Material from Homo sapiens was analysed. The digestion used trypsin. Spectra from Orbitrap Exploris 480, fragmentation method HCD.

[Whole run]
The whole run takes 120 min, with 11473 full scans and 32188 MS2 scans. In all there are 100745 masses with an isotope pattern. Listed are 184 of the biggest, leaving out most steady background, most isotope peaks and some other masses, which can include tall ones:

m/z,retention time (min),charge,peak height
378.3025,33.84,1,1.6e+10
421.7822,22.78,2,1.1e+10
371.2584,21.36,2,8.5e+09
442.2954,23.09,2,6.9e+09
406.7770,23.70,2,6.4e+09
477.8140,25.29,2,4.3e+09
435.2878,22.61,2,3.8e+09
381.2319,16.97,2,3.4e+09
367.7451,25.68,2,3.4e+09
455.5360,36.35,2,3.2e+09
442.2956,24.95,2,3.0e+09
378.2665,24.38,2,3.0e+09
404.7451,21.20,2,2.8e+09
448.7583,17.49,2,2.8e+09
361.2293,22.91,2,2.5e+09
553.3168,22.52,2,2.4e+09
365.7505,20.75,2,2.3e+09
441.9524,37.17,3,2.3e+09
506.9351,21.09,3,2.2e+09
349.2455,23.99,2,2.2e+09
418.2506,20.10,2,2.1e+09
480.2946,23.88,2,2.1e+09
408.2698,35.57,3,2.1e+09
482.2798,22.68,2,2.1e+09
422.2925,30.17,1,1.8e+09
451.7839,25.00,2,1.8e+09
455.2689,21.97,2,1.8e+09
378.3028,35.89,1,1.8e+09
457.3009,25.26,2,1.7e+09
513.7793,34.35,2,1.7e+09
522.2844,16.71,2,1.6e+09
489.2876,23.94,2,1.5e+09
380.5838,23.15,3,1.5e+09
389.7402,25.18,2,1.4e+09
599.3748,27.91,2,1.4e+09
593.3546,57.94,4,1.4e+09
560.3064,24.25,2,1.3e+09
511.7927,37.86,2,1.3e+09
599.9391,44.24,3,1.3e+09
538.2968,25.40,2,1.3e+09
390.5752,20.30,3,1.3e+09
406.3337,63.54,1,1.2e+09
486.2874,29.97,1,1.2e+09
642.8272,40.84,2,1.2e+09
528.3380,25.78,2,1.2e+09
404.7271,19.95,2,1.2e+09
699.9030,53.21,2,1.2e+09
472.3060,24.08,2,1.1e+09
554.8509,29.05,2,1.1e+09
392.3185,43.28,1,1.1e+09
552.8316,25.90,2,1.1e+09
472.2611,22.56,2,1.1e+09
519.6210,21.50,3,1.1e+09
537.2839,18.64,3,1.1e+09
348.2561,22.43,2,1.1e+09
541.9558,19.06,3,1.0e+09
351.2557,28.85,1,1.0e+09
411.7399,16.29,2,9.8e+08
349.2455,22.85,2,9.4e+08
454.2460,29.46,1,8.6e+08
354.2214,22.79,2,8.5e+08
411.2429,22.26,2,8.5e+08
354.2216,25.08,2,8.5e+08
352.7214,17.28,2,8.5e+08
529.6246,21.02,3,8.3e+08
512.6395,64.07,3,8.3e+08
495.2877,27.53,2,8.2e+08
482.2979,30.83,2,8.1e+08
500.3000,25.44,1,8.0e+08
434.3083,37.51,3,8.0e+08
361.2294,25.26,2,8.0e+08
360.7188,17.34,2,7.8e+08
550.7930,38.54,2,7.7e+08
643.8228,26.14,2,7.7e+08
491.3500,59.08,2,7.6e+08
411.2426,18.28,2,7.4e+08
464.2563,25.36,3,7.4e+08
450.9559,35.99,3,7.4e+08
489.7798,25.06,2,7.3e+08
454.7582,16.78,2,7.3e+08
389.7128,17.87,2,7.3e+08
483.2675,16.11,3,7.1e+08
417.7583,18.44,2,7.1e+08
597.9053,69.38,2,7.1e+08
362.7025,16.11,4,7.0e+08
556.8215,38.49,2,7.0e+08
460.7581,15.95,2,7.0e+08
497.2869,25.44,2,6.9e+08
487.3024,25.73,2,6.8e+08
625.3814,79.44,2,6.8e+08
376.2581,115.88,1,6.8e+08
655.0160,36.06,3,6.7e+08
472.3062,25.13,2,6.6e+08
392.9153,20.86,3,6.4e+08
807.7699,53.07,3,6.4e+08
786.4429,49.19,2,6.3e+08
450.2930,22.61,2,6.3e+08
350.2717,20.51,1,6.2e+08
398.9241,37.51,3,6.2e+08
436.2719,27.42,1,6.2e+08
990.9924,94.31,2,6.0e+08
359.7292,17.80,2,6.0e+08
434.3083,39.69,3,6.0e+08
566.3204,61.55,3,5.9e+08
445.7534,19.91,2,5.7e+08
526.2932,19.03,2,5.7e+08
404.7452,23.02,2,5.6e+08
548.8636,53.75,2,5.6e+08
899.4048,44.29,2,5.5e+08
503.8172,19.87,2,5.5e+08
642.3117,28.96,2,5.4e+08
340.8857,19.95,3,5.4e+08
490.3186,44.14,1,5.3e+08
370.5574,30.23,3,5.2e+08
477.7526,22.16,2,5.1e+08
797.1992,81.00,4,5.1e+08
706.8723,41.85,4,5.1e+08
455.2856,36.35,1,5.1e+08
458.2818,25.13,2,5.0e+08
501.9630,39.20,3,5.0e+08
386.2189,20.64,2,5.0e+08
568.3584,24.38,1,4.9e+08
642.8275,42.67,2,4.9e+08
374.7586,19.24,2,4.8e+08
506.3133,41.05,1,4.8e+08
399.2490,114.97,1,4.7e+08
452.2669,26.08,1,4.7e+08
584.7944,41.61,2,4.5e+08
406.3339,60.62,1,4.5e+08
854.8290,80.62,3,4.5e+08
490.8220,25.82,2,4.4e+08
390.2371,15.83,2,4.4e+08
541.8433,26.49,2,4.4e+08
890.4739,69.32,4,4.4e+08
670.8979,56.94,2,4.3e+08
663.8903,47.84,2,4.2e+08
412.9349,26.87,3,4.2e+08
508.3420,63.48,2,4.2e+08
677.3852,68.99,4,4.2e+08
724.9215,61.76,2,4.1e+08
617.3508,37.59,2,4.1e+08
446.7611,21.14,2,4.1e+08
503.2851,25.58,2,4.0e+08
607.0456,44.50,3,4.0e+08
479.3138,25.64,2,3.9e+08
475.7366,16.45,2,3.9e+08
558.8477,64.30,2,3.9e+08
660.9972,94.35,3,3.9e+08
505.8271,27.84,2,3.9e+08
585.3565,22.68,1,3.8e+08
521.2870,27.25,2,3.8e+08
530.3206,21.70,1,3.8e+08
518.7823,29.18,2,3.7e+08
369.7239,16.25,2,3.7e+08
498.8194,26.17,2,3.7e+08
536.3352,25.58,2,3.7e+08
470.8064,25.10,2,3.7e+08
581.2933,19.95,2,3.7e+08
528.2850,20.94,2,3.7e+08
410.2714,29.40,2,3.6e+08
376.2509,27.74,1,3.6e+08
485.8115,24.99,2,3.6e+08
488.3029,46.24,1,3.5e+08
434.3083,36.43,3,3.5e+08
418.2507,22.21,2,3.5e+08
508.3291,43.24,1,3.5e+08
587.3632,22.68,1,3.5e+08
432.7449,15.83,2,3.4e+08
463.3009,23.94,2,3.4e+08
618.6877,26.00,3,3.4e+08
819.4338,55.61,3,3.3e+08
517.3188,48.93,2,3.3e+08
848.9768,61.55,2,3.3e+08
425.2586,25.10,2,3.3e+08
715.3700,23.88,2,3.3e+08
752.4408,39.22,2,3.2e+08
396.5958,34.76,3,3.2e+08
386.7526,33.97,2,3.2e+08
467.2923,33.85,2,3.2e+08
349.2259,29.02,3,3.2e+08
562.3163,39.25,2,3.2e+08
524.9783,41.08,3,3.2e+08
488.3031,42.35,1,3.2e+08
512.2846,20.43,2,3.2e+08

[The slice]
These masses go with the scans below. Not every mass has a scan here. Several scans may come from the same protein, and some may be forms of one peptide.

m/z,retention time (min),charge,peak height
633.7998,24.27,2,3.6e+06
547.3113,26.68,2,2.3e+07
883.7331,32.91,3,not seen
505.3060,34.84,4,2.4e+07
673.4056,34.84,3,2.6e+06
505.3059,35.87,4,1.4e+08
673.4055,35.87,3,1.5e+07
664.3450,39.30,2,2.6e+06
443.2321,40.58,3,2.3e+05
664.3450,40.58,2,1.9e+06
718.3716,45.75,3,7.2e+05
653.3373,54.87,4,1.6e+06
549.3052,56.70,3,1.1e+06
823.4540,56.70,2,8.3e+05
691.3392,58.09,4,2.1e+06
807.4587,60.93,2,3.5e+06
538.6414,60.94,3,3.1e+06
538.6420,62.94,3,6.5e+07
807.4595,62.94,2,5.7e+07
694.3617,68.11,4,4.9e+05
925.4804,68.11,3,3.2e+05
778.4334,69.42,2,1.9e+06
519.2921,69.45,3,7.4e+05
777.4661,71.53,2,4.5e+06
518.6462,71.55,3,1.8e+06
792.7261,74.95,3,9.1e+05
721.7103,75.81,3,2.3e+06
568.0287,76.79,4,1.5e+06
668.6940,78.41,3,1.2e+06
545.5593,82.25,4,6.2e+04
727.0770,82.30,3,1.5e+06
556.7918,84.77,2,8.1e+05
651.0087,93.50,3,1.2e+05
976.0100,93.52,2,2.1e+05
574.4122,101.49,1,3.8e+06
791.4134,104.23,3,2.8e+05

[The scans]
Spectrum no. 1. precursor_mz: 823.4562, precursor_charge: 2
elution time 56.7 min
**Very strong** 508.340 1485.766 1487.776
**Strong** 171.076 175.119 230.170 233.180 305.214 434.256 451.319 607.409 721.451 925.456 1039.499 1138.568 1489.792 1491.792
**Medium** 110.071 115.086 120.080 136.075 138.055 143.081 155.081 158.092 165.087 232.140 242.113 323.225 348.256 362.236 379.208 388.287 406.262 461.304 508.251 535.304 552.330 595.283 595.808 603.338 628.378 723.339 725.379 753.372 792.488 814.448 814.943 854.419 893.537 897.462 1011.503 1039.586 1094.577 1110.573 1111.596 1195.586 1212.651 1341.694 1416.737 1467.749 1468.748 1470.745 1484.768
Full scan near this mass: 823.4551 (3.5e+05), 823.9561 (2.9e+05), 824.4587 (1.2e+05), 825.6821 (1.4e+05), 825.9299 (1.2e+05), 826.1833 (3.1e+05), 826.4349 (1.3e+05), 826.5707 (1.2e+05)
Candidate sequences:
1) (+304.21)-ETW(+31.99)TANVGK(+304.21) [0.90]
Ions assigned: 305.214 -> tag ion | 406.262 -> a(1) | 434.256 -> b(1) | 451.319 -> y(1) | 508.340 -> y(2) | 535.304 -> b(2) | 607.409 -> y(3) | 721.451 -> y(4) | 725.379 -> a(3) | 753.372 -> b(3) | 792.488 -> y(5) | 814.448 -> parent-H2O(2+) | 814.943 -> parent-NH3(2+) | 854.419 -> b(4) | 893.537 -> y(6) | 897.462 -> a(5) | 925.456 -> b(5) | 1011.503 -> a(6) | 1039.499 -> b(6) | 1094.577 -> y(7)-NH3 | 1110.573 -> a(7) | 1111.596 -> y(7) | 1138.568 -> b(7) | 1195.586 -> b(8) | 1212.651 -> y(8)

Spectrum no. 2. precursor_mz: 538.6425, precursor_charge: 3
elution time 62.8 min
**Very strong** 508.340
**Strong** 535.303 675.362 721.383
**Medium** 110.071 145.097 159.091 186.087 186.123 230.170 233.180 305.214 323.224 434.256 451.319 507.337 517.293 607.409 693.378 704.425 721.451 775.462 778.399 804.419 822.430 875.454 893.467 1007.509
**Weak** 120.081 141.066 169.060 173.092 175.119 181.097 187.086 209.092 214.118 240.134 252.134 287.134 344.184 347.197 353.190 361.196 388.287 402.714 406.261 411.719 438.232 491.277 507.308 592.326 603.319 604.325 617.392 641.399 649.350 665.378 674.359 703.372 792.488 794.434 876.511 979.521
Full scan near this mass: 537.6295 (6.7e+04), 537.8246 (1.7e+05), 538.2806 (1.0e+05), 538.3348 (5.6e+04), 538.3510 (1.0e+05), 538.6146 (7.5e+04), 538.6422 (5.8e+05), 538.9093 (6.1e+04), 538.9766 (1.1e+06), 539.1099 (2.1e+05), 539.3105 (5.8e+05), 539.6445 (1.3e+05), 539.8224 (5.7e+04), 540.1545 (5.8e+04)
Relative to scan 1, the neutral mass is about 31.99 Da lighter. Recurring here: scan 1's b(1), b(2), y(1), y(2), y(3), y(4) and y(5). Moved by the same mass: scan 1's b(3) to 721.383, b(4) to 822.430, b(5) to 893.467, b(6) to 1007.509.
Candidate sequences:
1) (+304.21)-ETWTANVGK(+304.21) [0.99]
Ions assigned: 145.097 -> TA-CO internal | 159.091 -> imm W | 173.092 -> TA internal | 186.087 -> AN internal | 186.123 -> NV-CO internal | 214.118 -> NV internal | 287.134 -> TAN internal | 305.214 -> tag ion | 406.261 -> a(1) | 434.256 -> b(1) | 451.319 -> y(1) | 507.308 -> a(2) | 508.340 -> y(2) | 517.293 -> b(2)-H2O | 535.303 -> b(2) | 607.409 -> y(3) | 703.372 -> b(3)-H2O | 704.425 -> y(4)-NH3 | 721.383 -> b(3) | 721.451 -> y(4) | 775.462 -> y(5)-NH3 | 792.488 -> y(5) | 794.434 -> a(4) | 804.419 -> b(4)-H2O | 822.430 -> b(4) | 875.454 -> b(5)-H2O | 876.511 -> y(6)-NH3 | 893.467 -> b(5) | 979.521 -> a(6) | 1007.509 -> b(6)

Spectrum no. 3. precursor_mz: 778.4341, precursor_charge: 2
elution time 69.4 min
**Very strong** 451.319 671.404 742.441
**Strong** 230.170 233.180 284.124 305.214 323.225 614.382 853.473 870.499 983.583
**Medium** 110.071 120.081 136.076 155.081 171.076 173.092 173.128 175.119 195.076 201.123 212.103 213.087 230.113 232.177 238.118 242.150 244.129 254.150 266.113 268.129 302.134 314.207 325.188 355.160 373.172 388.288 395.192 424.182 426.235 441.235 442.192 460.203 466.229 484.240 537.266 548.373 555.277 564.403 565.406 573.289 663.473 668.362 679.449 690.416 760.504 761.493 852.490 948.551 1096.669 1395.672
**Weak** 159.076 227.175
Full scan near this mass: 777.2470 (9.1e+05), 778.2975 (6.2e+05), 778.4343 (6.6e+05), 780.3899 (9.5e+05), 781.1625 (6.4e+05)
Candidate sequences:
1) ETAASLLQAGYK(+304.21) [0.99]
Ions assigned: 136.076 -> imm Y | 155.081 -> TA-H2O internal | 159.076 -> AS internal | 173.092 -> TA internal | 173.128 -> SL-CO internal | 201.123 -> SL internal | 212.103 -> AAS-H2O internal | 213.087 -> b(2)-H2O | 227.175 -> LL internal | 230.113 -> AAS internal | 242.150 -> LQ internal | 244.129 -> TAA internal | 284.124 -> b(3)-H2O | 302.134 -> b(3) | 305.214 -> tag ion | 314.207 -> SLL internal | 355.160 -> b(4)-H2O | 373.172 -> b(4) | 442.192 -> b(5)-H2O | 451.319 -> y(1) | 460.203 -> b(5) | 555.277 -> b(6)-H2O | 573.289 -> b(6) | 614.382 -> y(2) | 668.362 -> b(7)-H2O | 671.404 -> y(3) | 742.441 -> y(4) | 853.473 -> y(5)-NH3 | 870.499 -> y(5) | 983.583 -> y(6) | 1096.669 -> y(7)

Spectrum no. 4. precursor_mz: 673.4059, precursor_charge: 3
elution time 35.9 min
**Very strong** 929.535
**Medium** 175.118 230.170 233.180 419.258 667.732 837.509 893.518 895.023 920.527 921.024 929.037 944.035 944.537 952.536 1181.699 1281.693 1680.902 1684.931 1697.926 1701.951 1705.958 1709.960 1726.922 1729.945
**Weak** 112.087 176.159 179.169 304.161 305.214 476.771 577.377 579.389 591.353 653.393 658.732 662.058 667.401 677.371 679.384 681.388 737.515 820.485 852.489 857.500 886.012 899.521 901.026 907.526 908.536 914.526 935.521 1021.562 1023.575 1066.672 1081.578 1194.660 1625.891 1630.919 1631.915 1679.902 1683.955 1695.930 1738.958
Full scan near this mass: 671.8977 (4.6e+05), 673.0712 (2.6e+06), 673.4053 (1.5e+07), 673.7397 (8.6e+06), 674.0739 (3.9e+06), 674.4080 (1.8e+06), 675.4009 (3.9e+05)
Candidate sequences:
1) (+304.21)-K(+304.21)SLEDK(+304.21)TER [0.99]
Ions assigned: 112.087 -> imm R-NH3 | 175.118 -> y(1) | 304.161 -> y(2) | 305.214 -> tag ion | 419.258 -> y(4)(2+) | 476.771 -> y(5)(2+) | 591.353 -> b(5)(2+) | 667.401 -> parent-H2O(3+) | 667.732 -> parent-NH3(3+) | 737.515 -> b(1) | 820.485 -> y(4)-NH3 | 837.509 -> y(4) | 952.536 -> y(5) | 1066.672 -> b(4) | 1081.578 -> y(6) | 1181.699 -> b(5) | 1194.660 -> y(7) | 1281.693 -> y(8)

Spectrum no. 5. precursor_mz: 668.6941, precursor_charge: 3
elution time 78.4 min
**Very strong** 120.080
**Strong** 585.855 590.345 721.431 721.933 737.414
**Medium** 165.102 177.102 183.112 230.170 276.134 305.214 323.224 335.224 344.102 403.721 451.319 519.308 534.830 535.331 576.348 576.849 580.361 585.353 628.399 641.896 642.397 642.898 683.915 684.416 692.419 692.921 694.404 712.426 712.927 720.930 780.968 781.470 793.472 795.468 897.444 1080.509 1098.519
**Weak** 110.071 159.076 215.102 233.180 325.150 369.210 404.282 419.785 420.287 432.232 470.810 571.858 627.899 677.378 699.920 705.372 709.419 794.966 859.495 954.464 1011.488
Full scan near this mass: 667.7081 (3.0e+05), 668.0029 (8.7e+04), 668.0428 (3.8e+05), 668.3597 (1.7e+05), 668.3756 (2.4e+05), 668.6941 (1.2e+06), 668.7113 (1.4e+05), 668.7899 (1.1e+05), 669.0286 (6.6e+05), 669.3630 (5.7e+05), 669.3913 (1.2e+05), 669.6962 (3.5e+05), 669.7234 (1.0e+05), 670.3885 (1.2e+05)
Candidate sequences:
1) (+304.21)-VDAFC(+57.02)GGSIVNEK(+304.21) [0.99]
Ions assigned: 120.080 -> imm F | 305.214 -> tag ion | 404.282 -> b(1) | 451.319 -> y(1) | 519.308 -> b(2) | 580.361 -> y(2) | 590.345 -> b(3) | 677.378 -> y(3)-NH3 | 694.404 -> y(3) | 709.419 -> a(4) | 737.414 -> b(4) | 793.472 -> y(4) | 897.444 -> b(5) | 954.464 -> b(6) | 1011.488 -> b(7) | 1080.509 -> b(8)-H2O | 1098.519 -> b(8)

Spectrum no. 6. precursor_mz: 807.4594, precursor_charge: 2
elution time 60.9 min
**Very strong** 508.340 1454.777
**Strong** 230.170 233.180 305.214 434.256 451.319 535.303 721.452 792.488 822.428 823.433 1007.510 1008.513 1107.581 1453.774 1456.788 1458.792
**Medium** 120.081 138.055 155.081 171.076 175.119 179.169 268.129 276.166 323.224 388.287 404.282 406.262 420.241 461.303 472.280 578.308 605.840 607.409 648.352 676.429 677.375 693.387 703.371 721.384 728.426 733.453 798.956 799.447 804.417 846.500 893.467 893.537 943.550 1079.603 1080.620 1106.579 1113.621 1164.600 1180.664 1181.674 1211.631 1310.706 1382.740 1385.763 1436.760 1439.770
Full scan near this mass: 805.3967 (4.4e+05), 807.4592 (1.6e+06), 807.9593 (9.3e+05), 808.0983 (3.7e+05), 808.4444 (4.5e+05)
Same neutral mass as scan 2, in a different charge state, but 2 min earlier. The peaks in common include scan 2's b(4), b(5), b(6), y(1), y(2), y(3), y(4) and y(5).
Candidate sequences:
1) (+304.21)-ETWTANVGK(+304.21) [0.99]
Ions assigned: 305.214 -> tag ion | 406.262 -> a(1) | 434.256 -> b(1) | 451.319 -> y(1) | 508.340 -> y(2) | 535.303 -> b(2) | 607.409 -> y(3) | 693.387 -> a(3) | 703.371 -> b(3)-H2O | 721.384 -> b(3) | 721.452 -> y(4) | 792.488 -> y(5) | 804.417 -> b(4)-H2O | 822.428 -> b(4) | 893.467 -> b(5) | 893.537 -> y(6) | 1007.510 -> b(6) | 1106.579 -> b(7) | 1180.664 -> y(8)

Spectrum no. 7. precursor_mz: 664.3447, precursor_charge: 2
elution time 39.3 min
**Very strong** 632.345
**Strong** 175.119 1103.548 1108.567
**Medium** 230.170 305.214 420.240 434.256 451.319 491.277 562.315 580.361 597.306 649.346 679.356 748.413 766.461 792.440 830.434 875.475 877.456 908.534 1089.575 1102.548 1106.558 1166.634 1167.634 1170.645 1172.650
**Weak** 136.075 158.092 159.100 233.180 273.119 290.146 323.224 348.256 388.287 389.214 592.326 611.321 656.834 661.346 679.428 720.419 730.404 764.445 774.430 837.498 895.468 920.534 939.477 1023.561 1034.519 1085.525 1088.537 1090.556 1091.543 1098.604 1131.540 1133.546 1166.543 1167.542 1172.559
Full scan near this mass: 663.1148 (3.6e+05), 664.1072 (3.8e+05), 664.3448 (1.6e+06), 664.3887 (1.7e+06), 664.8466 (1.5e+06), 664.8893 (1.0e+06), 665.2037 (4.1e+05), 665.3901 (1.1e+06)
Candidate sequences:
1) (+304.21)-ESASLM(+15.99)VDR [0.99]
Ions assigned: 158.092 -> y(1)-NH3 | 175.119 -> y(1) | 273.119 -> y(2)-NH3 | 290.146 -> y(2) | 305.214 -> tag ion | 389.214 -> y(3) | 434.256 -> b(1) | 592.326 -> b(3) | 632.345 -> parent-CH4SO(2+) | 661.346 -> b(4)-H2O | 679.356 -> b(4) | 764.445 -> a(5) | 774.430 -> b(5)-H2O | 792.440 -> b(5) | 830.434 -> y(8)-CH4SO | 875.475 -> b(6)-CH4SO | 939.477 -> b(6) | 1089.575 -> b(8)-CH4SO
Apparently also in the isolation window: (+304.21)-DAASVEK(+304.21) [z=2] - 451.319 -> y(1) | 491.277 -> b(2) | 562.315 -> b(3) | 580.361 -> y(2) | 649.346 -> b(4) | 679.428 -> y(3) | 748.413 -> b(5) | 766.461 -> y(4) | 837.498 -> y(5) | 877.456 -> b(6) | 908.534 -> y(6)

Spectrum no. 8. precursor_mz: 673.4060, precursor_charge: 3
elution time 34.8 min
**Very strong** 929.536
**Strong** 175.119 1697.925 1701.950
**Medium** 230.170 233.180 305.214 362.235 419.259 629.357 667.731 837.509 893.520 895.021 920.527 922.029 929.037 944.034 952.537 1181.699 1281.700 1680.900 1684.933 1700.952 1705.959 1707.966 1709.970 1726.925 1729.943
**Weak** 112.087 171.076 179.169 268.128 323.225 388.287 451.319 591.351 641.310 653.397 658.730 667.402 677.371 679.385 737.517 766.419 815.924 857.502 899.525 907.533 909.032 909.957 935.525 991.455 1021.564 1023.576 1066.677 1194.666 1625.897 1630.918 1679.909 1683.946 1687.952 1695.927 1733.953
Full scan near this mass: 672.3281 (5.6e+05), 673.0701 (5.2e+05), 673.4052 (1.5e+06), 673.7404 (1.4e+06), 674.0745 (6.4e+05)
The same precursor as scan 4. The peaks in common include that scan's b(5), b(5)(2+), y(1), y(4), y(4)(2+), y(5), y(7) and y(8).
Candidate sequences:
1) (+304.21)-K(+304.21)SLEDK(+304.21)TER [0.99]
Ions assigned: 112.087 -> imm R-NH3 | 175.119 -> y(1) | 305.214 -> tag ion | 419.259 -> y(4)(2+) | 591.351 -> b(5)(2+) | 667.402 -> parent-H2O(3+) | 667.731 -> parent-NH3(3+) | 737.517 -> b(1) | 837.509 -> y(4) | 952.537 -> y(5) | 1066.677 -> b(4) | 1181.699 -> b(5) | 1194.666 -> y(7) | 1281.700 -> y(8)

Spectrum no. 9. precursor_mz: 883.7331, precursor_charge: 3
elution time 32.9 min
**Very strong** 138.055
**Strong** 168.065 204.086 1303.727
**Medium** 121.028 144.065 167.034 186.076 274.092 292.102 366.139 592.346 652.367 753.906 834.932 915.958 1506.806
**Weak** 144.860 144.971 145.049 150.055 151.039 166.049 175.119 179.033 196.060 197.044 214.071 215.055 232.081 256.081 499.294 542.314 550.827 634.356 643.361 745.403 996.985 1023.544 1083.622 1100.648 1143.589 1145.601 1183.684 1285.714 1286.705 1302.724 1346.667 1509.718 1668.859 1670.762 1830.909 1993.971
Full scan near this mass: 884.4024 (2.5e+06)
Candidate sequences:
1) (+304.21)-GHVN(+1548.54)ITR [0.90]
Ions assigned: 138.055 -> HexNAc fragment oxonium | 144.065 -> HexNAc fragment oxonium | 168.065 -> HexNAc-2H2O oxonium | 175.119 -> y(1) | 186.076 -> HexNAc-H2O oxonium | 204.086 -> HexNAc oxonium | 274.092 -> NeuAc-H2O oxonium | 292.102 -> NeuAc oxonium | 366.139 -> HexHexNAc oxonium | 499.294 -> b(2) | 550.827 -> Y0(2+) | 652.367 -> Y1(2+) | 753.906 -> Y2(2+) | 834.932 -> Y3(2+) | 915.958 -> Y4(2+) | 996.985 -> Y5(2+) | 1100.648 -> Y0 | 1303.727 -> Y1 | 1506.806 -> Y2 | 1668.859 -> Y3 | 1830.909 -> Y4

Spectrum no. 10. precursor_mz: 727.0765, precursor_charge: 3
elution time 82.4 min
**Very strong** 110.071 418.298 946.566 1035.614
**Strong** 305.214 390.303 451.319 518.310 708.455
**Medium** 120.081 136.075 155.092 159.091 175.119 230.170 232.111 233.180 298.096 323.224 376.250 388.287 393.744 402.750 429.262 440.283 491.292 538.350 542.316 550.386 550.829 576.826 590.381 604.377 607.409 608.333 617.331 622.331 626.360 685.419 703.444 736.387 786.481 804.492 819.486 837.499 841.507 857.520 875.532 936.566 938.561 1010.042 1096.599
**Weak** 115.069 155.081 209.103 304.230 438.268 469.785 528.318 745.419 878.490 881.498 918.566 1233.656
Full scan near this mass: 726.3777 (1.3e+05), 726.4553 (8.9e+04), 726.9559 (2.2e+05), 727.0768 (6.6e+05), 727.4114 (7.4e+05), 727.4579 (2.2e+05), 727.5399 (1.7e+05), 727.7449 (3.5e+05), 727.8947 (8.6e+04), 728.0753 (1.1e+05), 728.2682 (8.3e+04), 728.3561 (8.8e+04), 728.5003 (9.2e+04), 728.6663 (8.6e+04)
Candidate sequences:
1) (+304.21)-WIVTAAHC(+57.02)VETGVK(+304.21) [0.99]
Ions assigned: 110.071 -> imm H | 159.091 -> imm W | 209.103 -> AH internal | 298.096 -> HC(+57.02) internal | 305.214 -> tag ion | 451.319 -> y(1) | 491.292 -> b(1) | 542.316 -> b(7)(2+) | 550.386 -> y(2) | 590.381 -> y(3)-NH3 | 604.377 -> b(2) | 607.409 -> y(3) | 617.331 -> y(8)(2+) | 622.331 -> b(8)(2+) | 703.444 -> b(3) | 708.455 -> y(4) | 736.387 -> b(10)(2+) | 786.481 -> b(4)-H2O | 804.492 -> b(4) | 819.486 -> y(5)-H2O | 837.499 -> y(5) | 857.520 -> b(5)-H2O | 875.532 -> b(5) | 918.566 -> a(6) | 936.566 -> y(6) | 946.566 -> b(6) | 1096.599 -> y(7) | 1233.656 -> y(8)

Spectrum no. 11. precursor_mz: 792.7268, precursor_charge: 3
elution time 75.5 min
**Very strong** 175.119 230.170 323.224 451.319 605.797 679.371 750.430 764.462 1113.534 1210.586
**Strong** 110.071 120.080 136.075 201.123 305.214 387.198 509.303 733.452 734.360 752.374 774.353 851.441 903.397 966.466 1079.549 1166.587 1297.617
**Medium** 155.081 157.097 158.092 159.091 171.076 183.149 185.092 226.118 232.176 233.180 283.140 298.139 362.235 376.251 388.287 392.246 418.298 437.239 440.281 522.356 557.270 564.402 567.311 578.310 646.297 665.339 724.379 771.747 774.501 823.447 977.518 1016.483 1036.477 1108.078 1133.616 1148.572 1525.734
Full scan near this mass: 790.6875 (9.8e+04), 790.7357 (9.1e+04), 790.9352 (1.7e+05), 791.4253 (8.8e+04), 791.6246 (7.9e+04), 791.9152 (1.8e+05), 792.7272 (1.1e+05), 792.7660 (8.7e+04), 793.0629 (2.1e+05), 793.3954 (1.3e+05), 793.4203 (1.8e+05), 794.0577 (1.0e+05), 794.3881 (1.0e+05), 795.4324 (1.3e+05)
Candidate sequences:
1) (+304.21)-SEGSSVN(+0.98)LSPPLEQC(+57.02)VPDR [0.99]
Ions assigned: 157.097 -> SP-CO internal | 158.092 -> y(1)-NH3 | 175.119 -> y(1) | 185.092 -> SP internal | 201.123 -> LS internal | 305.214 -> tag ion | 387.198 -> y(3) | 392.246 -> b(1) | 437.239 -> PPLE internal | 557.270 -> y(9)(2+) | 578.310 -> b(3) | 605.797 -> y(10)(2+) | 646.297 -> y(5) | 665.339 -> b(4) | 724.379 -> a(5) | 734.360 -> b(5)-H2O | 752.374 -> b(5) | 774.353 -> y(6) | 823.447 -> a(6) | 851.441 -> b(6) | 903.397 -> y(7) | 966.466 -> b(7) | 1016.483 -> y(8) | 1079.549 -> b(8) | 1113.534 -> y(9) | 1148.572 -> b(9)-H2O | 1166.587 -> b(9) | 1210.586 -> y(10) | 1297.617 -> y(11) | 1525.734 -> y(13)

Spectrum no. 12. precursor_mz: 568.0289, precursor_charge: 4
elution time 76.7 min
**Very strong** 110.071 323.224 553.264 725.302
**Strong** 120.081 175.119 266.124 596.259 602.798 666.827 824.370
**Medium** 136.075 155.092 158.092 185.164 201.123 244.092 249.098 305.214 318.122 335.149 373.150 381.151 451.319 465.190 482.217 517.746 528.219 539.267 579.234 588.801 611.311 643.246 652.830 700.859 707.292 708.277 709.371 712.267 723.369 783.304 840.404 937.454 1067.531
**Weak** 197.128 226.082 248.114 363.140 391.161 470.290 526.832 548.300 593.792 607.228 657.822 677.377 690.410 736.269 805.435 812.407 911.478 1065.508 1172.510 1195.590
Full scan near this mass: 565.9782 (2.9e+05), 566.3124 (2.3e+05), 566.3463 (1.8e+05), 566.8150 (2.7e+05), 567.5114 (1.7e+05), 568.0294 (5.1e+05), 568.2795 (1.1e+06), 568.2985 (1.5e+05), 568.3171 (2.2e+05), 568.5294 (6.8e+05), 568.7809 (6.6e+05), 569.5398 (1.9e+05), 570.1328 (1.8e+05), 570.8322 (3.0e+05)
Candidate sequences:
1) (+304.21)-HQDFN(+0.98)SAVQLVENFC(+57.02)R [0.65]
2) (+304.21)-HQ(+0.98)DFNSAVQLVENFC(+57.02)R [0.30]
The doubt is over which residue is modified.
Ions assigned (first sequence): 110.071 -> imm H | 120.081 -> imm F | 158.092 -> y(1)-NH3 | 175.119 -> y(1) | 244.092 -> QD internal | 305.214 -> tag ion | 318.122 -> y(2)-NH3 | 335.149 -> y(2) | 391.161 -> QDF internal | 465.190 -> y(3)-NH3 | 482.217 -> y(3) | 517.746 -> b(6)(2+) | 553.264 -> b(7)(2+) | 579.234 -> y(4)-NH3 | 593.792 -> b(8)-H2O(2+) | 596.259 -> y(4) | 602.798 -> b(8)(2+) | 657.822 -> b(9)-H2O(2+) | 666.827 -> b(9)(2+) | 707.292 -> y(5)-H2O | 708.277 -> y(5)-NH3 | 723.369 -> b(10)(2+) | 725.302 -> y(5) | 824.370 -> y(6) | 937.454 -> y(7) | 1065.508 -> y(8)

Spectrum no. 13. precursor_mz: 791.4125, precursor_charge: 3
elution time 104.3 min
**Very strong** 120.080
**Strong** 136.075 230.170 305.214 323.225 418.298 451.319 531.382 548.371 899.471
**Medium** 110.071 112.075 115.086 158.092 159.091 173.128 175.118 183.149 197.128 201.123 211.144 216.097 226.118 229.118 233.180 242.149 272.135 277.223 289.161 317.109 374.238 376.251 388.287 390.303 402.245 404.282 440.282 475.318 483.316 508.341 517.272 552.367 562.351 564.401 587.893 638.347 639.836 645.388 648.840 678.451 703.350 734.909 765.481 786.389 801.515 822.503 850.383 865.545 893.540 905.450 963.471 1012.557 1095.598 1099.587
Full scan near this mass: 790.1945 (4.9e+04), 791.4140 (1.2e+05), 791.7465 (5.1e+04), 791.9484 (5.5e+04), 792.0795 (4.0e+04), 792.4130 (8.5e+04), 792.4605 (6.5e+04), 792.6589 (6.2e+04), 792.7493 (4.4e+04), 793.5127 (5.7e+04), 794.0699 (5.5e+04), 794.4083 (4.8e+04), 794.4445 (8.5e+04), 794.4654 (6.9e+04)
Candidate sequences:
1) (+304.21)-LLFSGASDNSIIM(+15.99)WDIGGR [0.99]
Ions assigned: 120.080 -> imm F | 158.092 -> y(1)-NH3 | 159.091 -> imm W | 175.118 -> y(1) | 216.097 -> SGA internal | 272.135 -> y(3)-NH3 | 289.161 -> y(3) | 305.214 -> tag ion | 317.109 -> SDN internal | 390.303 -> a(1) | 402.245 -> y(4) | 418.298 -> b(1) | 517.272 -> y(5) | 531.382 -> b(2) | 678.451 -> b(3) | 703.350 -> y(6) | 765.481 -> b(4) | 786.389 -> y(7)-CH4SO | 822.503 -> b(5) | 850.383 -> y(7) | 865.545 -> a(6) | 893.540 -> b(6) | 899.471 -> y(8)-CH4SO | 963.471 -> y(8) | 1012.557 -> y(9)-CH4SO | 1095.598 -> b(8) | 1099.587 -> y(10)-CH4SO

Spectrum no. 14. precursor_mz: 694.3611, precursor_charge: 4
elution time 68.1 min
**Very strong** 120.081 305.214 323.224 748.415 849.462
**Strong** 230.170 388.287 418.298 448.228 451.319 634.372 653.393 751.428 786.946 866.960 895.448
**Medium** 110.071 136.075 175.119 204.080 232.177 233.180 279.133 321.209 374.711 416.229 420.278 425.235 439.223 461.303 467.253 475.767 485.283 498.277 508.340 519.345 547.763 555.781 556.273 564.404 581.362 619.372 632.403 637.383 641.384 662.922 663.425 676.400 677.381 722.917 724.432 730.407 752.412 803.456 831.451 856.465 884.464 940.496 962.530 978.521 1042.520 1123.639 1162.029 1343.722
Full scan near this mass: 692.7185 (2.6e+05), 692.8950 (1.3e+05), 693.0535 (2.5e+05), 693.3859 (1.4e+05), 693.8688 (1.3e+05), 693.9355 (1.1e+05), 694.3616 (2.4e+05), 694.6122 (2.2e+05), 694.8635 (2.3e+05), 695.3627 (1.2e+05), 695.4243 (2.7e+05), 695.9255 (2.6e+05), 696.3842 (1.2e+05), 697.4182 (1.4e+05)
Candidate sequences:
1) (+304.21)-ITDNM(+15.99)FC(+57.02)AGYK(+304.21)PDEGK(+304.21) [0.99]
Ions assigned: 120.081 -> imm F | 136.075 -> imm Y | 305.214 -> tag ion | 416.229 -> y(5)-H2O(2+) | 418.298 -> b(1) | 425.235 -> y(5)(2+) | 451.319 -> y(1) | 508.340 -> y(2) | 519.345 -> b(2) | 619.372 -> y(3)-H2O | 634.372 -> b(3) | 637.383 -> y(3) | 641.384 -> y(6)(2+) | 653.393 -> GYK(+304.21) internal | 722.917 -> y(7)(2+) | 724.432 -> AGYK(+304.21) internal | 730.407 -> b(4)-H2O | 748.415 -> b(4) | 751.428 -> y(8)(2+) | 752.412 -> y(4) | 786.946 -> y(9)(2+) | 831.451 -> y(5)-H2O | 849.462 -> y(5) | 866.960 -> y(10)(2+) | 895.448 -> b(5) | 940.496 -> y(11)(2+) | 978.521 -> b(6)-CH4SO | 1042.520 -> b(6)

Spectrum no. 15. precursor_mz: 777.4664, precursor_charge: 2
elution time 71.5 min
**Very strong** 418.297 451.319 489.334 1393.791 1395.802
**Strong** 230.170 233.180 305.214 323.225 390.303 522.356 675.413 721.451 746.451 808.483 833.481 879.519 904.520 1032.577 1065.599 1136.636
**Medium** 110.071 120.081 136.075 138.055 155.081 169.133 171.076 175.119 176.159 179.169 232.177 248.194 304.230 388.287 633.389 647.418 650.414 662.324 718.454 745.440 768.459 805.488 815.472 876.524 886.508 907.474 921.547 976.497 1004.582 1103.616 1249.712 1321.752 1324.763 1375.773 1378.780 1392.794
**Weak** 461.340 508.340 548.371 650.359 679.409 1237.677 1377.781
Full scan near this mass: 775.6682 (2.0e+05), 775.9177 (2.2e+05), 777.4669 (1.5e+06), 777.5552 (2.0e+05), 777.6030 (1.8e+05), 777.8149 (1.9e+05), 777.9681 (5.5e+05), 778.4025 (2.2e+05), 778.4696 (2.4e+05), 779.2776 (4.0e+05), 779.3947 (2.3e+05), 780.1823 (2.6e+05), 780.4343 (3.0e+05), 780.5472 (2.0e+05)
Candidate sequences:
1) (+304.21)-LAWASAQAK(+304.21) [0.99]
Ions assigned: 305.214 -> tag ion | 390.303 -> a(1) | 418.297 -> b(1) | 451.319 -> y(1) | 461.340 -> a(2) | 489.334 -> b(2) | 522.356 -> y(2) | 633.389 -> y(3)-NH3 | 647.418 -> a(3) | 650.414 -> y(3) | 675.413 -> b(3) | 718.454 -> a(4) | 721.451 -> y(4) | 746.451 -> b(4) | 768.459 -> parent-H2O(2+) | 805.488 -> a(5) | 808.483 -> y(5) | 815.472 -> b(5)-H2O | 833.481 -> b(5) | 876.524 -> a(6) | 879.519 -> y(6) | 886.508 -> b(6)-H2O | 904.520 -> b(6) | 1004.582 -> a(7) | 1032.577 -> b(7) | 1065.599 -> y(7) | 1103.616 -> b(8) | 1136.636 -> y(8)

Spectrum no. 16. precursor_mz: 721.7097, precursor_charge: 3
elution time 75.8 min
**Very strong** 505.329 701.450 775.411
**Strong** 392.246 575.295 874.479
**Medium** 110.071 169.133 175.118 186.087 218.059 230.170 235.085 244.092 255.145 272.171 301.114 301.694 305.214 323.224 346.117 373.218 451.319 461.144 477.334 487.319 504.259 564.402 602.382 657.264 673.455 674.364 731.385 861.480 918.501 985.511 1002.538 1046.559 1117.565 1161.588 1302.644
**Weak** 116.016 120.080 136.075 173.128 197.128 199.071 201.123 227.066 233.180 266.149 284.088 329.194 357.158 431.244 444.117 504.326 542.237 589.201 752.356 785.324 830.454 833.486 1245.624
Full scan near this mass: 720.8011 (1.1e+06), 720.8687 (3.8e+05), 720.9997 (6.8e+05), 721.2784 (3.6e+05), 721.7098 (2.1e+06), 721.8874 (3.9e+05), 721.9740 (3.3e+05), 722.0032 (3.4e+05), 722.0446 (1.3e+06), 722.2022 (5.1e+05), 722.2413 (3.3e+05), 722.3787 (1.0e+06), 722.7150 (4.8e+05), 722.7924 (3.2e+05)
Candidate sequences:
1) (+304.21)-SIPVC(+57.02)GQDQVTVAMTPR [0.99]
Ions assigned: 169.133 -> PV-CO internal | 173.128 -> VT-CO internal | 175.118 -> y(1) | 186.087 -> GQ internal | 197.128 -> PV internal | 201.123 -> VT internal | 218.059 -> C(+57.02)G internal | 244.092 -> QD internal | 255.145 -> y(2)-NH3 | 272.171 -> y(2) | 301.114 -> GQD internal | 305.214 -> tag ion | 346.117 -> C(+57.02)GQ internal | 357.158 -> PVC(+57.02) internal | 373.218 -> y(3) | 392.246 -> b(1) | 461.144 -> C(+57.02)GQD internal | 477.334 -> a(2) | 487.319 -> b(2)-H2O | 504.259 -> y(4) | 505.329 -> b(2) | 542.237 -> PVC(+57.02)GQ internal | 575.295 -> y(5) | 602.382 -> b(3) | 657.264 -> PVC(+57.02)GQD internal | 673.455 -> a(4) | 674.364 -> y(6) | 701.450 -> b(4) | 775.411 -> y(7) | 833.486 -> a(5) | 861.480 -> b(5) | 874.479 -> y(8) | 918.501 -> b(6) | 985.511 -> y(9)-NH3 | 1002.538 -> y(9) | 1046.559 -> b(7) | 1117.565 -> y(10) | 1161.588 -> b(8) | 1245.624 -> y(11) | 1302.644 -> y(12)

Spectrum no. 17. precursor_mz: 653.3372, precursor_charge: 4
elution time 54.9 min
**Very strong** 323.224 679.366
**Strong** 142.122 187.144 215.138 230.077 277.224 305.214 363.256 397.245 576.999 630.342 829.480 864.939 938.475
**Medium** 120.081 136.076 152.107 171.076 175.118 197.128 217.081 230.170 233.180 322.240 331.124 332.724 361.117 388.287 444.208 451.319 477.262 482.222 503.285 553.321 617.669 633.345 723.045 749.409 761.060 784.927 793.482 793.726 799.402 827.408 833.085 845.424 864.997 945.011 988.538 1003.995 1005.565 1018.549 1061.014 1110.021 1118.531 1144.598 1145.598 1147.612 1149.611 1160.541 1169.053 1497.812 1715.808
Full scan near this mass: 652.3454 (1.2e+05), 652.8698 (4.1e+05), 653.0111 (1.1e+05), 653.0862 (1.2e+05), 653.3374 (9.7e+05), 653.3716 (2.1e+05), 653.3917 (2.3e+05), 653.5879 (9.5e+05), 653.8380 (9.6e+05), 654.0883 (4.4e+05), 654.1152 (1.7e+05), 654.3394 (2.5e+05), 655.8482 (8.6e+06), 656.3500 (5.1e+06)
Candidate sequences:
1) ITDNMFC(+57.02)AGYK(+304.21)PDEGK(+304.21)R [0.99]
Ions assigned: 120.081 -> imm F | 136.076 -> imm Y | 175.118 -> y(1) | 187.144 -> a(2) | 197.128 -> b(2)-H2O | 215.138 -> b(2) | 217.081 -> TD internal | 230.077 -> DN internal | 305.214 -> tag ion | 331.124 -> TDN internal | 332.724 -> y(3)(2+) | 361.117 -> DNM internal | 397.245 -> y(4)(2+) | 444.208 -> b(4) | 503.285 -> y(6)(2+) | 553.321 -> y(9)(3+) | 576.999 -> y(10)(3+) | 630.342 -> y(11)(3+) | 679.366 -> y(12)(3+) | 723.045 -> y(13)(3+) | 761.060 -> y(14)(3+) | 793.482 -> y(4) | 799.402 -> y(15)(3+) | 829.480 -> y(9)(2+) | 833.085 -> y(16)(3+) | 864.997 -> y(10)(2+) | 945.011 -> y(11)(2+) | 988.538 -> y(6)-NH3 | 1005.565 -> y(6) | 1018.549 -> y(12)(2+)

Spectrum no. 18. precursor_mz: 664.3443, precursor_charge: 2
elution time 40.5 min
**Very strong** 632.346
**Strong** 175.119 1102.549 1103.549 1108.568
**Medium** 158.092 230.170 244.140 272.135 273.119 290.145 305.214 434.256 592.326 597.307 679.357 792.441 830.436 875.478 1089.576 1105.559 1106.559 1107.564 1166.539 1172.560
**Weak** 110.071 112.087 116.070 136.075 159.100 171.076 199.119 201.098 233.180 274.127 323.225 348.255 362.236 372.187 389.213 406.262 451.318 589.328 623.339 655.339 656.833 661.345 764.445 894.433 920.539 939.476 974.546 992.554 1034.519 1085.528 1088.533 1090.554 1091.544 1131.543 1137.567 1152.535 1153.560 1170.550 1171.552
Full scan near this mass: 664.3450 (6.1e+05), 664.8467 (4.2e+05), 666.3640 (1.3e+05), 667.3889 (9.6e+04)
Same precursor as scan 7. Recurring here: scan 7's b(1), b(3), b(4), b(5), b(6), y(1), y(2) and y(3).
Candidate sequences:
1) (+304.21)-ESASLM(+15.99)VDR [0.99]
Ions assigned: 112.087 -> imm R-NH3 | 158.092 -> y(1)-NH3 | 175.119 -> y(1) | 272.135 -> y(2)-H2O | 273.119 -> y(2)-NH3 | 290.145 -> y(2) | 305.214 -> tag ion | 372.187 -> y(3)-NH3 | 389.213 -> y(3) | 406.262 -> a(1) | 434.256 -> b(1) | 592.326 -> b(3) | 632.346 -> parent-CH4SO(2+) | 655.339 -> parent-H2O(2+) | 661.345 -> b(4)-H2O | 679.357 -> b(4) | 764.445 -> a(5) | 792.441 -> b(5) | 830.436 -> y(8)-CH4SO | 875.478 -> b(6)-CH4SO | 894.433 -> y(8) | 939.476 -> b(6) | 974.546 -> b(7)-CH4SO | 1089.576 -> b(8)-CH4SO

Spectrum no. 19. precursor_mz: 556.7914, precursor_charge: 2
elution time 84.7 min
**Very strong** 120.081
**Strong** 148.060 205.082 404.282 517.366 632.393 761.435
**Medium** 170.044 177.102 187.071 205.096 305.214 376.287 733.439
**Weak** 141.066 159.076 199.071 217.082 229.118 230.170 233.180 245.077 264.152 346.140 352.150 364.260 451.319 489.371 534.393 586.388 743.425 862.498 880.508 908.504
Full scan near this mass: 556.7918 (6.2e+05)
Candidate sequences:
1) (+304.21)-VIDQ(+0.98)FGE [0.99]
Ions assigned: 120.081 -> imm F | 148.060 -> y(1) | 177.102 -> FG-CO internal | 187.071 -> y(2)-H2O | 205.082 -> y(2) | 205.096 -> FG internal | 217.082 -> DQ(+0.98)-CO internal | 229.118 -> ID internal | 245.077 -> DQ(+0.98) internal | 305.214 -> tag ion | 352.150 -> y(3) | 376.287 -> a(1) | 404.282 -> b(1) | 489.371 -> a(2) | 517.366 -> b(2) | 632.393 -> b(3) | 733.439 -> a(4) | 743.425 -> b(4)-H2O | 761.435 -> b(4) | 880.508 -> a(5) | 908.504 -> b(5)

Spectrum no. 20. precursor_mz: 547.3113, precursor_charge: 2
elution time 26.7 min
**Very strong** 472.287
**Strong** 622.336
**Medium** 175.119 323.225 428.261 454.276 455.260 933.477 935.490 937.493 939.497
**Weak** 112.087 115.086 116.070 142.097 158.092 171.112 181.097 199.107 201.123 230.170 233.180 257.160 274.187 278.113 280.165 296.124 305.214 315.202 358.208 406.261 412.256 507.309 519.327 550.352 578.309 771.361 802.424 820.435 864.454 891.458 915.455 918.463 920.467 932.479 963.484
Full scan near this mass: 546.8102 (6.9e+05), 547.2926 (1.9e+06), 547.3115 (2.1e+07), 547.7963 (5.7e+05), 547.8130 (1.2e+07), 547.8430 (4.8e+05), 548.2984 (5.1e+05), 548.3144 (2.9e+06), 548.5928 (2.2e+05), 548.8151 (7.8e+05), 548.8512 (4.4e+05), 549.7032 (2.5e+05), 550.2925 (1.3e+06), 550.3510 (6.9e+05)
Candidate sequences:
1) (+304.21)-TTDPTVR [0.98]
Ions assigned: 112.087 -> imm R-NH3 | 158.092 -> y(1)-NH3 | 171.112 -> PT-CO internal | 175.119 -> y(1) | 181.097 -> PT-H2O internal | 199.107 -> PT internal | 201.123 -> TV internal | 257.160 -> y(2)-NH3 | 274.187 -> y(2) | 305.214 -> tag ion | 358.208 -> y(3)-NH3 | 406.261 -> b(1) | 454.276 -> y(4)-H2O | 455.260 -> y(4)-NH3 | 472.287 -> y(4) | 507.309 -> b(2) | 622.336 -> b(3) | 802.424 -> b(5)-H2O | 820.435 -> b(5)

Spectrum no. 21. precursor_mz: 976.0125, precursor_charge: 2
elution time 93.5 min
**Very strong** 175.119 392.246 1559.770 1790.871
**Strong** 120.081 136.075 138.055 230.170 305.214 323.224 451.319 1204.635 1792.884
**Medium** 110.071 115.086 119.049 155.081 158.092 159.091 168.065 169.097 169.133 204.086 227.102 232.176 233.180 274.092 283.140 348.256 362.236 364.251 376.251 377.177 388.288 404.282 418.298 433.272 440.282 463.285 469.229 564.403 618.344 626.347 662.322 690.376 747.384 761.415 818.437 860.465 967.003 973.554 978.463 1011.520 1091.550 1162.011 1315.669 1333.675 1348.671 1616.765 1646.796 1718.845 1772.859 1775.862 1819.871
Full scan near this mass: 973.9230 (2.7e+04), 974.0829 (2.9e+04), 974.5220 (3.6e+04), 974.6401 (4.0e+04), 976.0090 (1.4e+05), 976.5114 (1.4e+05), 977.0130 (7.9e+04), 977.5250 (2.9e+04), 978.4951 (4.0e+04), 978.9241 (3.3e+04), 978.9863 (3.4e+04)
Candidate sequences:
1) (+304.21)-SPQ(+0.98)ELLC(+57.02)GASLISDR [0.98]
Ions assigned: 158.092 -> y(1)-NH3 | 175.119 -> y(1) | 305.214 -> tag ion | 364.251 -> a(1) | 377.177 -> y(3) | 392.246 -> b(1) | 469.229 -> PQ(+0.98)EL internal | 618.344 -> b(3) | 690.376 -> y(6) | 747.384 -> b(4) | 761.415 -> y(7) | 818.437 -> y(8) | 860.465 -> b(5) | 967.003 -> parent-H2O(2+) | 973.554 -> b(6) | 978.463 -> y(9) | 1091.550 -> y(10) | 1204.635 -> y(11) | 1315.669 -> y(12)-H2O | 1333.675 -> y(12) | 1348.671 -> b(10) | 1559.770 -> y(14)

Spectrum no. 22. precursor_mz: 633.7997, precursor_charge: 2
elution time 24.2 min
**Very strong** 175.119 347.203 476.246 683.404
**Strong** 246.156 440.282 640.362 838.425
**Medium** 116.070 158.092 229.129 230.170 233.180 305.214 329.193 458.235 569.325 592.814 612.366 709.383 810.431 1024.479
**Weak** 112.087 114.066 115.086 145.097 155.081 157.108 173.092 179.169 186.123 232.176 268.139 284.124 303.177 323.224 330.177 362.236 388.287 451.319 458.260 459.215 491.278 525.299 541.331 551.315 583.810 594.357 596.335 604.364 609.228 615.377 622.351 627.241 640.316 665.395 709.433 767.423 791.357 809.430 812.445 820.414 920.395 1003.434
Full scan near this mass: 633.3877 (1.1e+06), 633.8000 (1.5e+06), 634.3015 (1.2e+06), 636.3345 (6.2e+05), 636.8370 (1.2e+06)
Candidate sequences:
1) (+304.21)-YTAC(+47.98)ETAR [0.90]
Ions assigned: 112.087 -> imm R-NH3 | 145.097 -> TA-CO internal | 155.081 -> TA-H2O internal | 157.108 -> y(1)-H2O | 158.092 -> y(1)-NH3 | 173.092 -> TA internal | 175.119 -> y(1) | 229.129 -> y(2)-NH3 | 246.156 -> y(2) | 305.214 -> tag ion | 329.193 -> y(3)-H2O | 330.177 -> y(3)-NH3 | 347.203 -> y(3) | 440.282 -> a(1) | 458.235 -> y(4)-H2O | 459.215 -> y(4)-NH3 | 476.246 -> y(4) | 541.331 -> a(2) | 551.315 -> b(2)-H2O | 569.325 -> b(2) | 609.228 -> y(5)-H2O | 612.366 -> a(3) | 622.351 -> b(3)-H2O | 627.241 -> y(5) | 640.362 -> b(3) | 791.357 -> b(4) | 920.395 -> b(5) | 1003.434 -> b(6)-H2O

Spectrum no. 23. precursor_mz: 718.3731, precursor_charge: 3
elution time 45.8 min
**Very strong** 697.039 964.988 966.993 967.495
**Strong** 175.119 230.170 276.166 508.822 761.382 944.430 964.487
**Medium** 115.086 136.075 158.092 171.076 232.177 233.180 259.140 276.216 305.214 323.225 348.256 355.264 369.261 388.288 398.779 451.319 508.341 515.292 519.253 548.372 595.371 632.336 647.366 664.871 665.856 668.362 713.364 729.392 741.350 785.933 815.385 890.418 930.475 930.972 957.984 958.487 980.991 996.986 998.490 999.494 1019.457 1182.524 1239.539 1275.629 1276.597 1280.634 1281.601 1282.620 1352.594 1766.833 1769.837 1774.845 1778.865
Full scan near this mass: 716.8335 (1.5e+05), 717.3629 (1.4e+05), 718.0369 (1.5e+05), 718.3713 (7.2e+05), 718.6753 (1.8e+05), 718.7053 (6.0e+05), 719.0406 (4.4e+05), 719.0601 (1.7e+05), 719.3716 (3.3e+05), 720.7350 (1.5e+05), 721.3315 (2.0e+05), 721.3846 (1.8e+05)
Candidate sequences:
1) (+304.21)-K(+304.21)SM(+15.99)YEEEINETR [0.99]
Ions assigned: 136.075 -> imm Y | 158.092 -> y(1)-NH3 | 175.119 -> y(1) | 259.140 -> y(2)-NH3 | 276.166 -> y(2) | 305.214 -> tag ion | 369.261 -> b(1)(2+) | 519.253 -> y(4) | 632.336 -> y(5) | 697.039 -> parent-CH4SO(3+) | 761.382 -> y(6) | 890.418 -> y(7) | 930.475 -> b(10)-H2O(2+) | 930.972 -> b(10)-H2O(2+) isotope | 980.991 -> b(11)-H2O(2+) | 1019.457 -> y(8) | 1182.524 -> y(9) | 1352.594 -> y(11)-CH4SO

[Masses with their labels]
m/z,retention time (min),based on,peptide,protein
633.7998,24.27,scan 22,(+304.21)-YTAC(+47.98)ETAR,F2
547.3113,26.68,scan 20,(+304.21)-TTDPTVR,F2
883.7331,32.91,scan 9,(+304.21)-GHVN(+1548.54)ITR,F2
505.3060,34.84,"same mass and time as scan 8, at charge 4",(+304.21)-K(+304.21)SLEDK(+304.21)TER,F2
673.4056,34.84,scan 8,(+304.21)-K(+304.21)SLEDK(+304.21)TER,F2
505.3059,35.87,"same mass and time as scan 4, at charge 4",(+304.21)-K(+304.21)SLEDK(+304.21)TER,F2
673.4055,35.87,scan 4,(+304.21)-K(+304.21)SLEDK(+304.21)TER,F2
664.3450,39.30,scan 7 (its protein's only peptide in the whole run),(+304.21)-ESASLM(+15.99)VDR,C2 (rests on one peptide)
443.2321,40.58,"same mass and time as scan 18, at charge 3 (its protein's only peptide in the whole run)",(+304.21)-ESASLM(+15.99)VDR,C2 (rests on one peptide)
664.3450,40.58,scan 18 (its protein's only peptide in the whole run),(+304.21)-ESASLM(+15.99)VDR,C2 (rests on one peptide)
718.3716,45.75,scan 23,(+304.21)-K(+304.21)SM(+15.99)YEEEINETR,LMNB1
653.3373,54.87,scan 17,ITDNMFC(+57.02)AGYK(+304.21)PDEGK(+304.21)R,F2
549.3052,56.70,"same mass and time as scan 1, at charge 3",(+304.21)-ETW(+31.99)TANVGK(+304.21),F2
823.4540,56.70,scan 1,(+304.21)-ETW(+31.99)TANVGK(+304.21),F2
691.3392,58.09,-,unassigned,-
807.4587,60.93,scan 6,(+304.21)-ETWTANVGK(+304.21),F2
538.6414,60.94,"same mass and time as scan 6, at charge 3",(+304.21)-ETWTANVGK(+304.21),F2
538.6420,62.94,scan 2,(+304.21)-ETWTANVGK(+304.21),F2
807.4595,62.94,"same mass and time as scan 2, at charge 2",(+304.21)-ETWTANVGK(+304.21),F2
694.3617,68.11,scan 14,(+304.21)-ITDNM(+15.99)FC(+57.02)AGYK(+304.21)PDEGK(+304.21),F2
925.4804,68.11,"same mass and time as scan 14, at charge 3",(+304.21)-ITDNM(+15.99)FC(+57.02)AGYK(+304.21)PDEGK(+304.21),F2
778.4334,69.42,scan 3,ETAASLLQAGYK(+304.21),F2
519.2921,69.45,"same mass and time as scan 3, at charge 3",ETAASLLQAGYK(+304.21),F2
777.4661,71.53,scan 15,(+304.21)-LAWASAQAK(+304.21),F2
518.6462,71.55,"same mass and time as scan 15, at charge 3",(+304.21)-LAWASAQAK(+304.21),F2
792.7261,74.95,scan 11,(+304.21)-SEGSSVN(+0.98)LSPPLEQC(+57.02)VPDR,F2
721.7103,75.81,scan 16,(+304.21)-SIPVC(+57.02)GQDQVTVAMTPR,F2
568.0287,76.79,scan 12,(+304.21)-HQDFN(+0.98)SAVQLVENFC(+57.02)R (site uncertain),F2
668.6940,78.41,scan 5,(+304.21)-VDAFC(+57.02)GGSIVNEK(+304.21),F9
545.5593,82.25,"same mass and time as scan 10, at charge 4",(+304.21)-WIVTAAHC(+57.02)VETGVK(+304.21),F9
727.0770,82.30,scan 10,(+304.21)-WIVTAAHC(+57.02)VETGVK(+304.21),F9
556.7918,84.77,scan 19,(+304.21)-VIDQ(+0.98)FGE,F2 (or a close relative)
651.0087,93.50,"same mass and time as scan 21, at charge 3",(+304.21)-SPQ(+0.98)ELLC(+57.02)GASLISDR,F2
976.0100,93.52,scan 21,(+304.21)-SPQ(+0.98)ELLC(+57.02)GASLISDR,F2
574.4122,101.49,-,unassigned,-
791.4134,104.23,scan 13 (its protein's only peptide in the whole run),(+304.21)-LLFSGASDNSIIM(+15.99)WDIGGR,WDFY1 (rests on one peptide)

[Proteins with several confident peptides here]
- Scans 1, 2, 3, 4, 6, 8, 9, 11, 12, 14, 15, 16, 17, 19, 20, 21 and 22: 14 peptides of Prothrombin (F2, P00734). These scans cover residues 87-94, 118-124, 171-177, 182-217, 235-243, 248-263, 345-353, 385-399, 487-498, 509-517, 544-560 and 616-622 of its 622 residues. 1 of the peptides could also come from a close relative.
- Scans 5 and 10: 2 peptides of Coagulation factor IX (F9, P00740). These scans cover residues 248-274 of its 461 residues.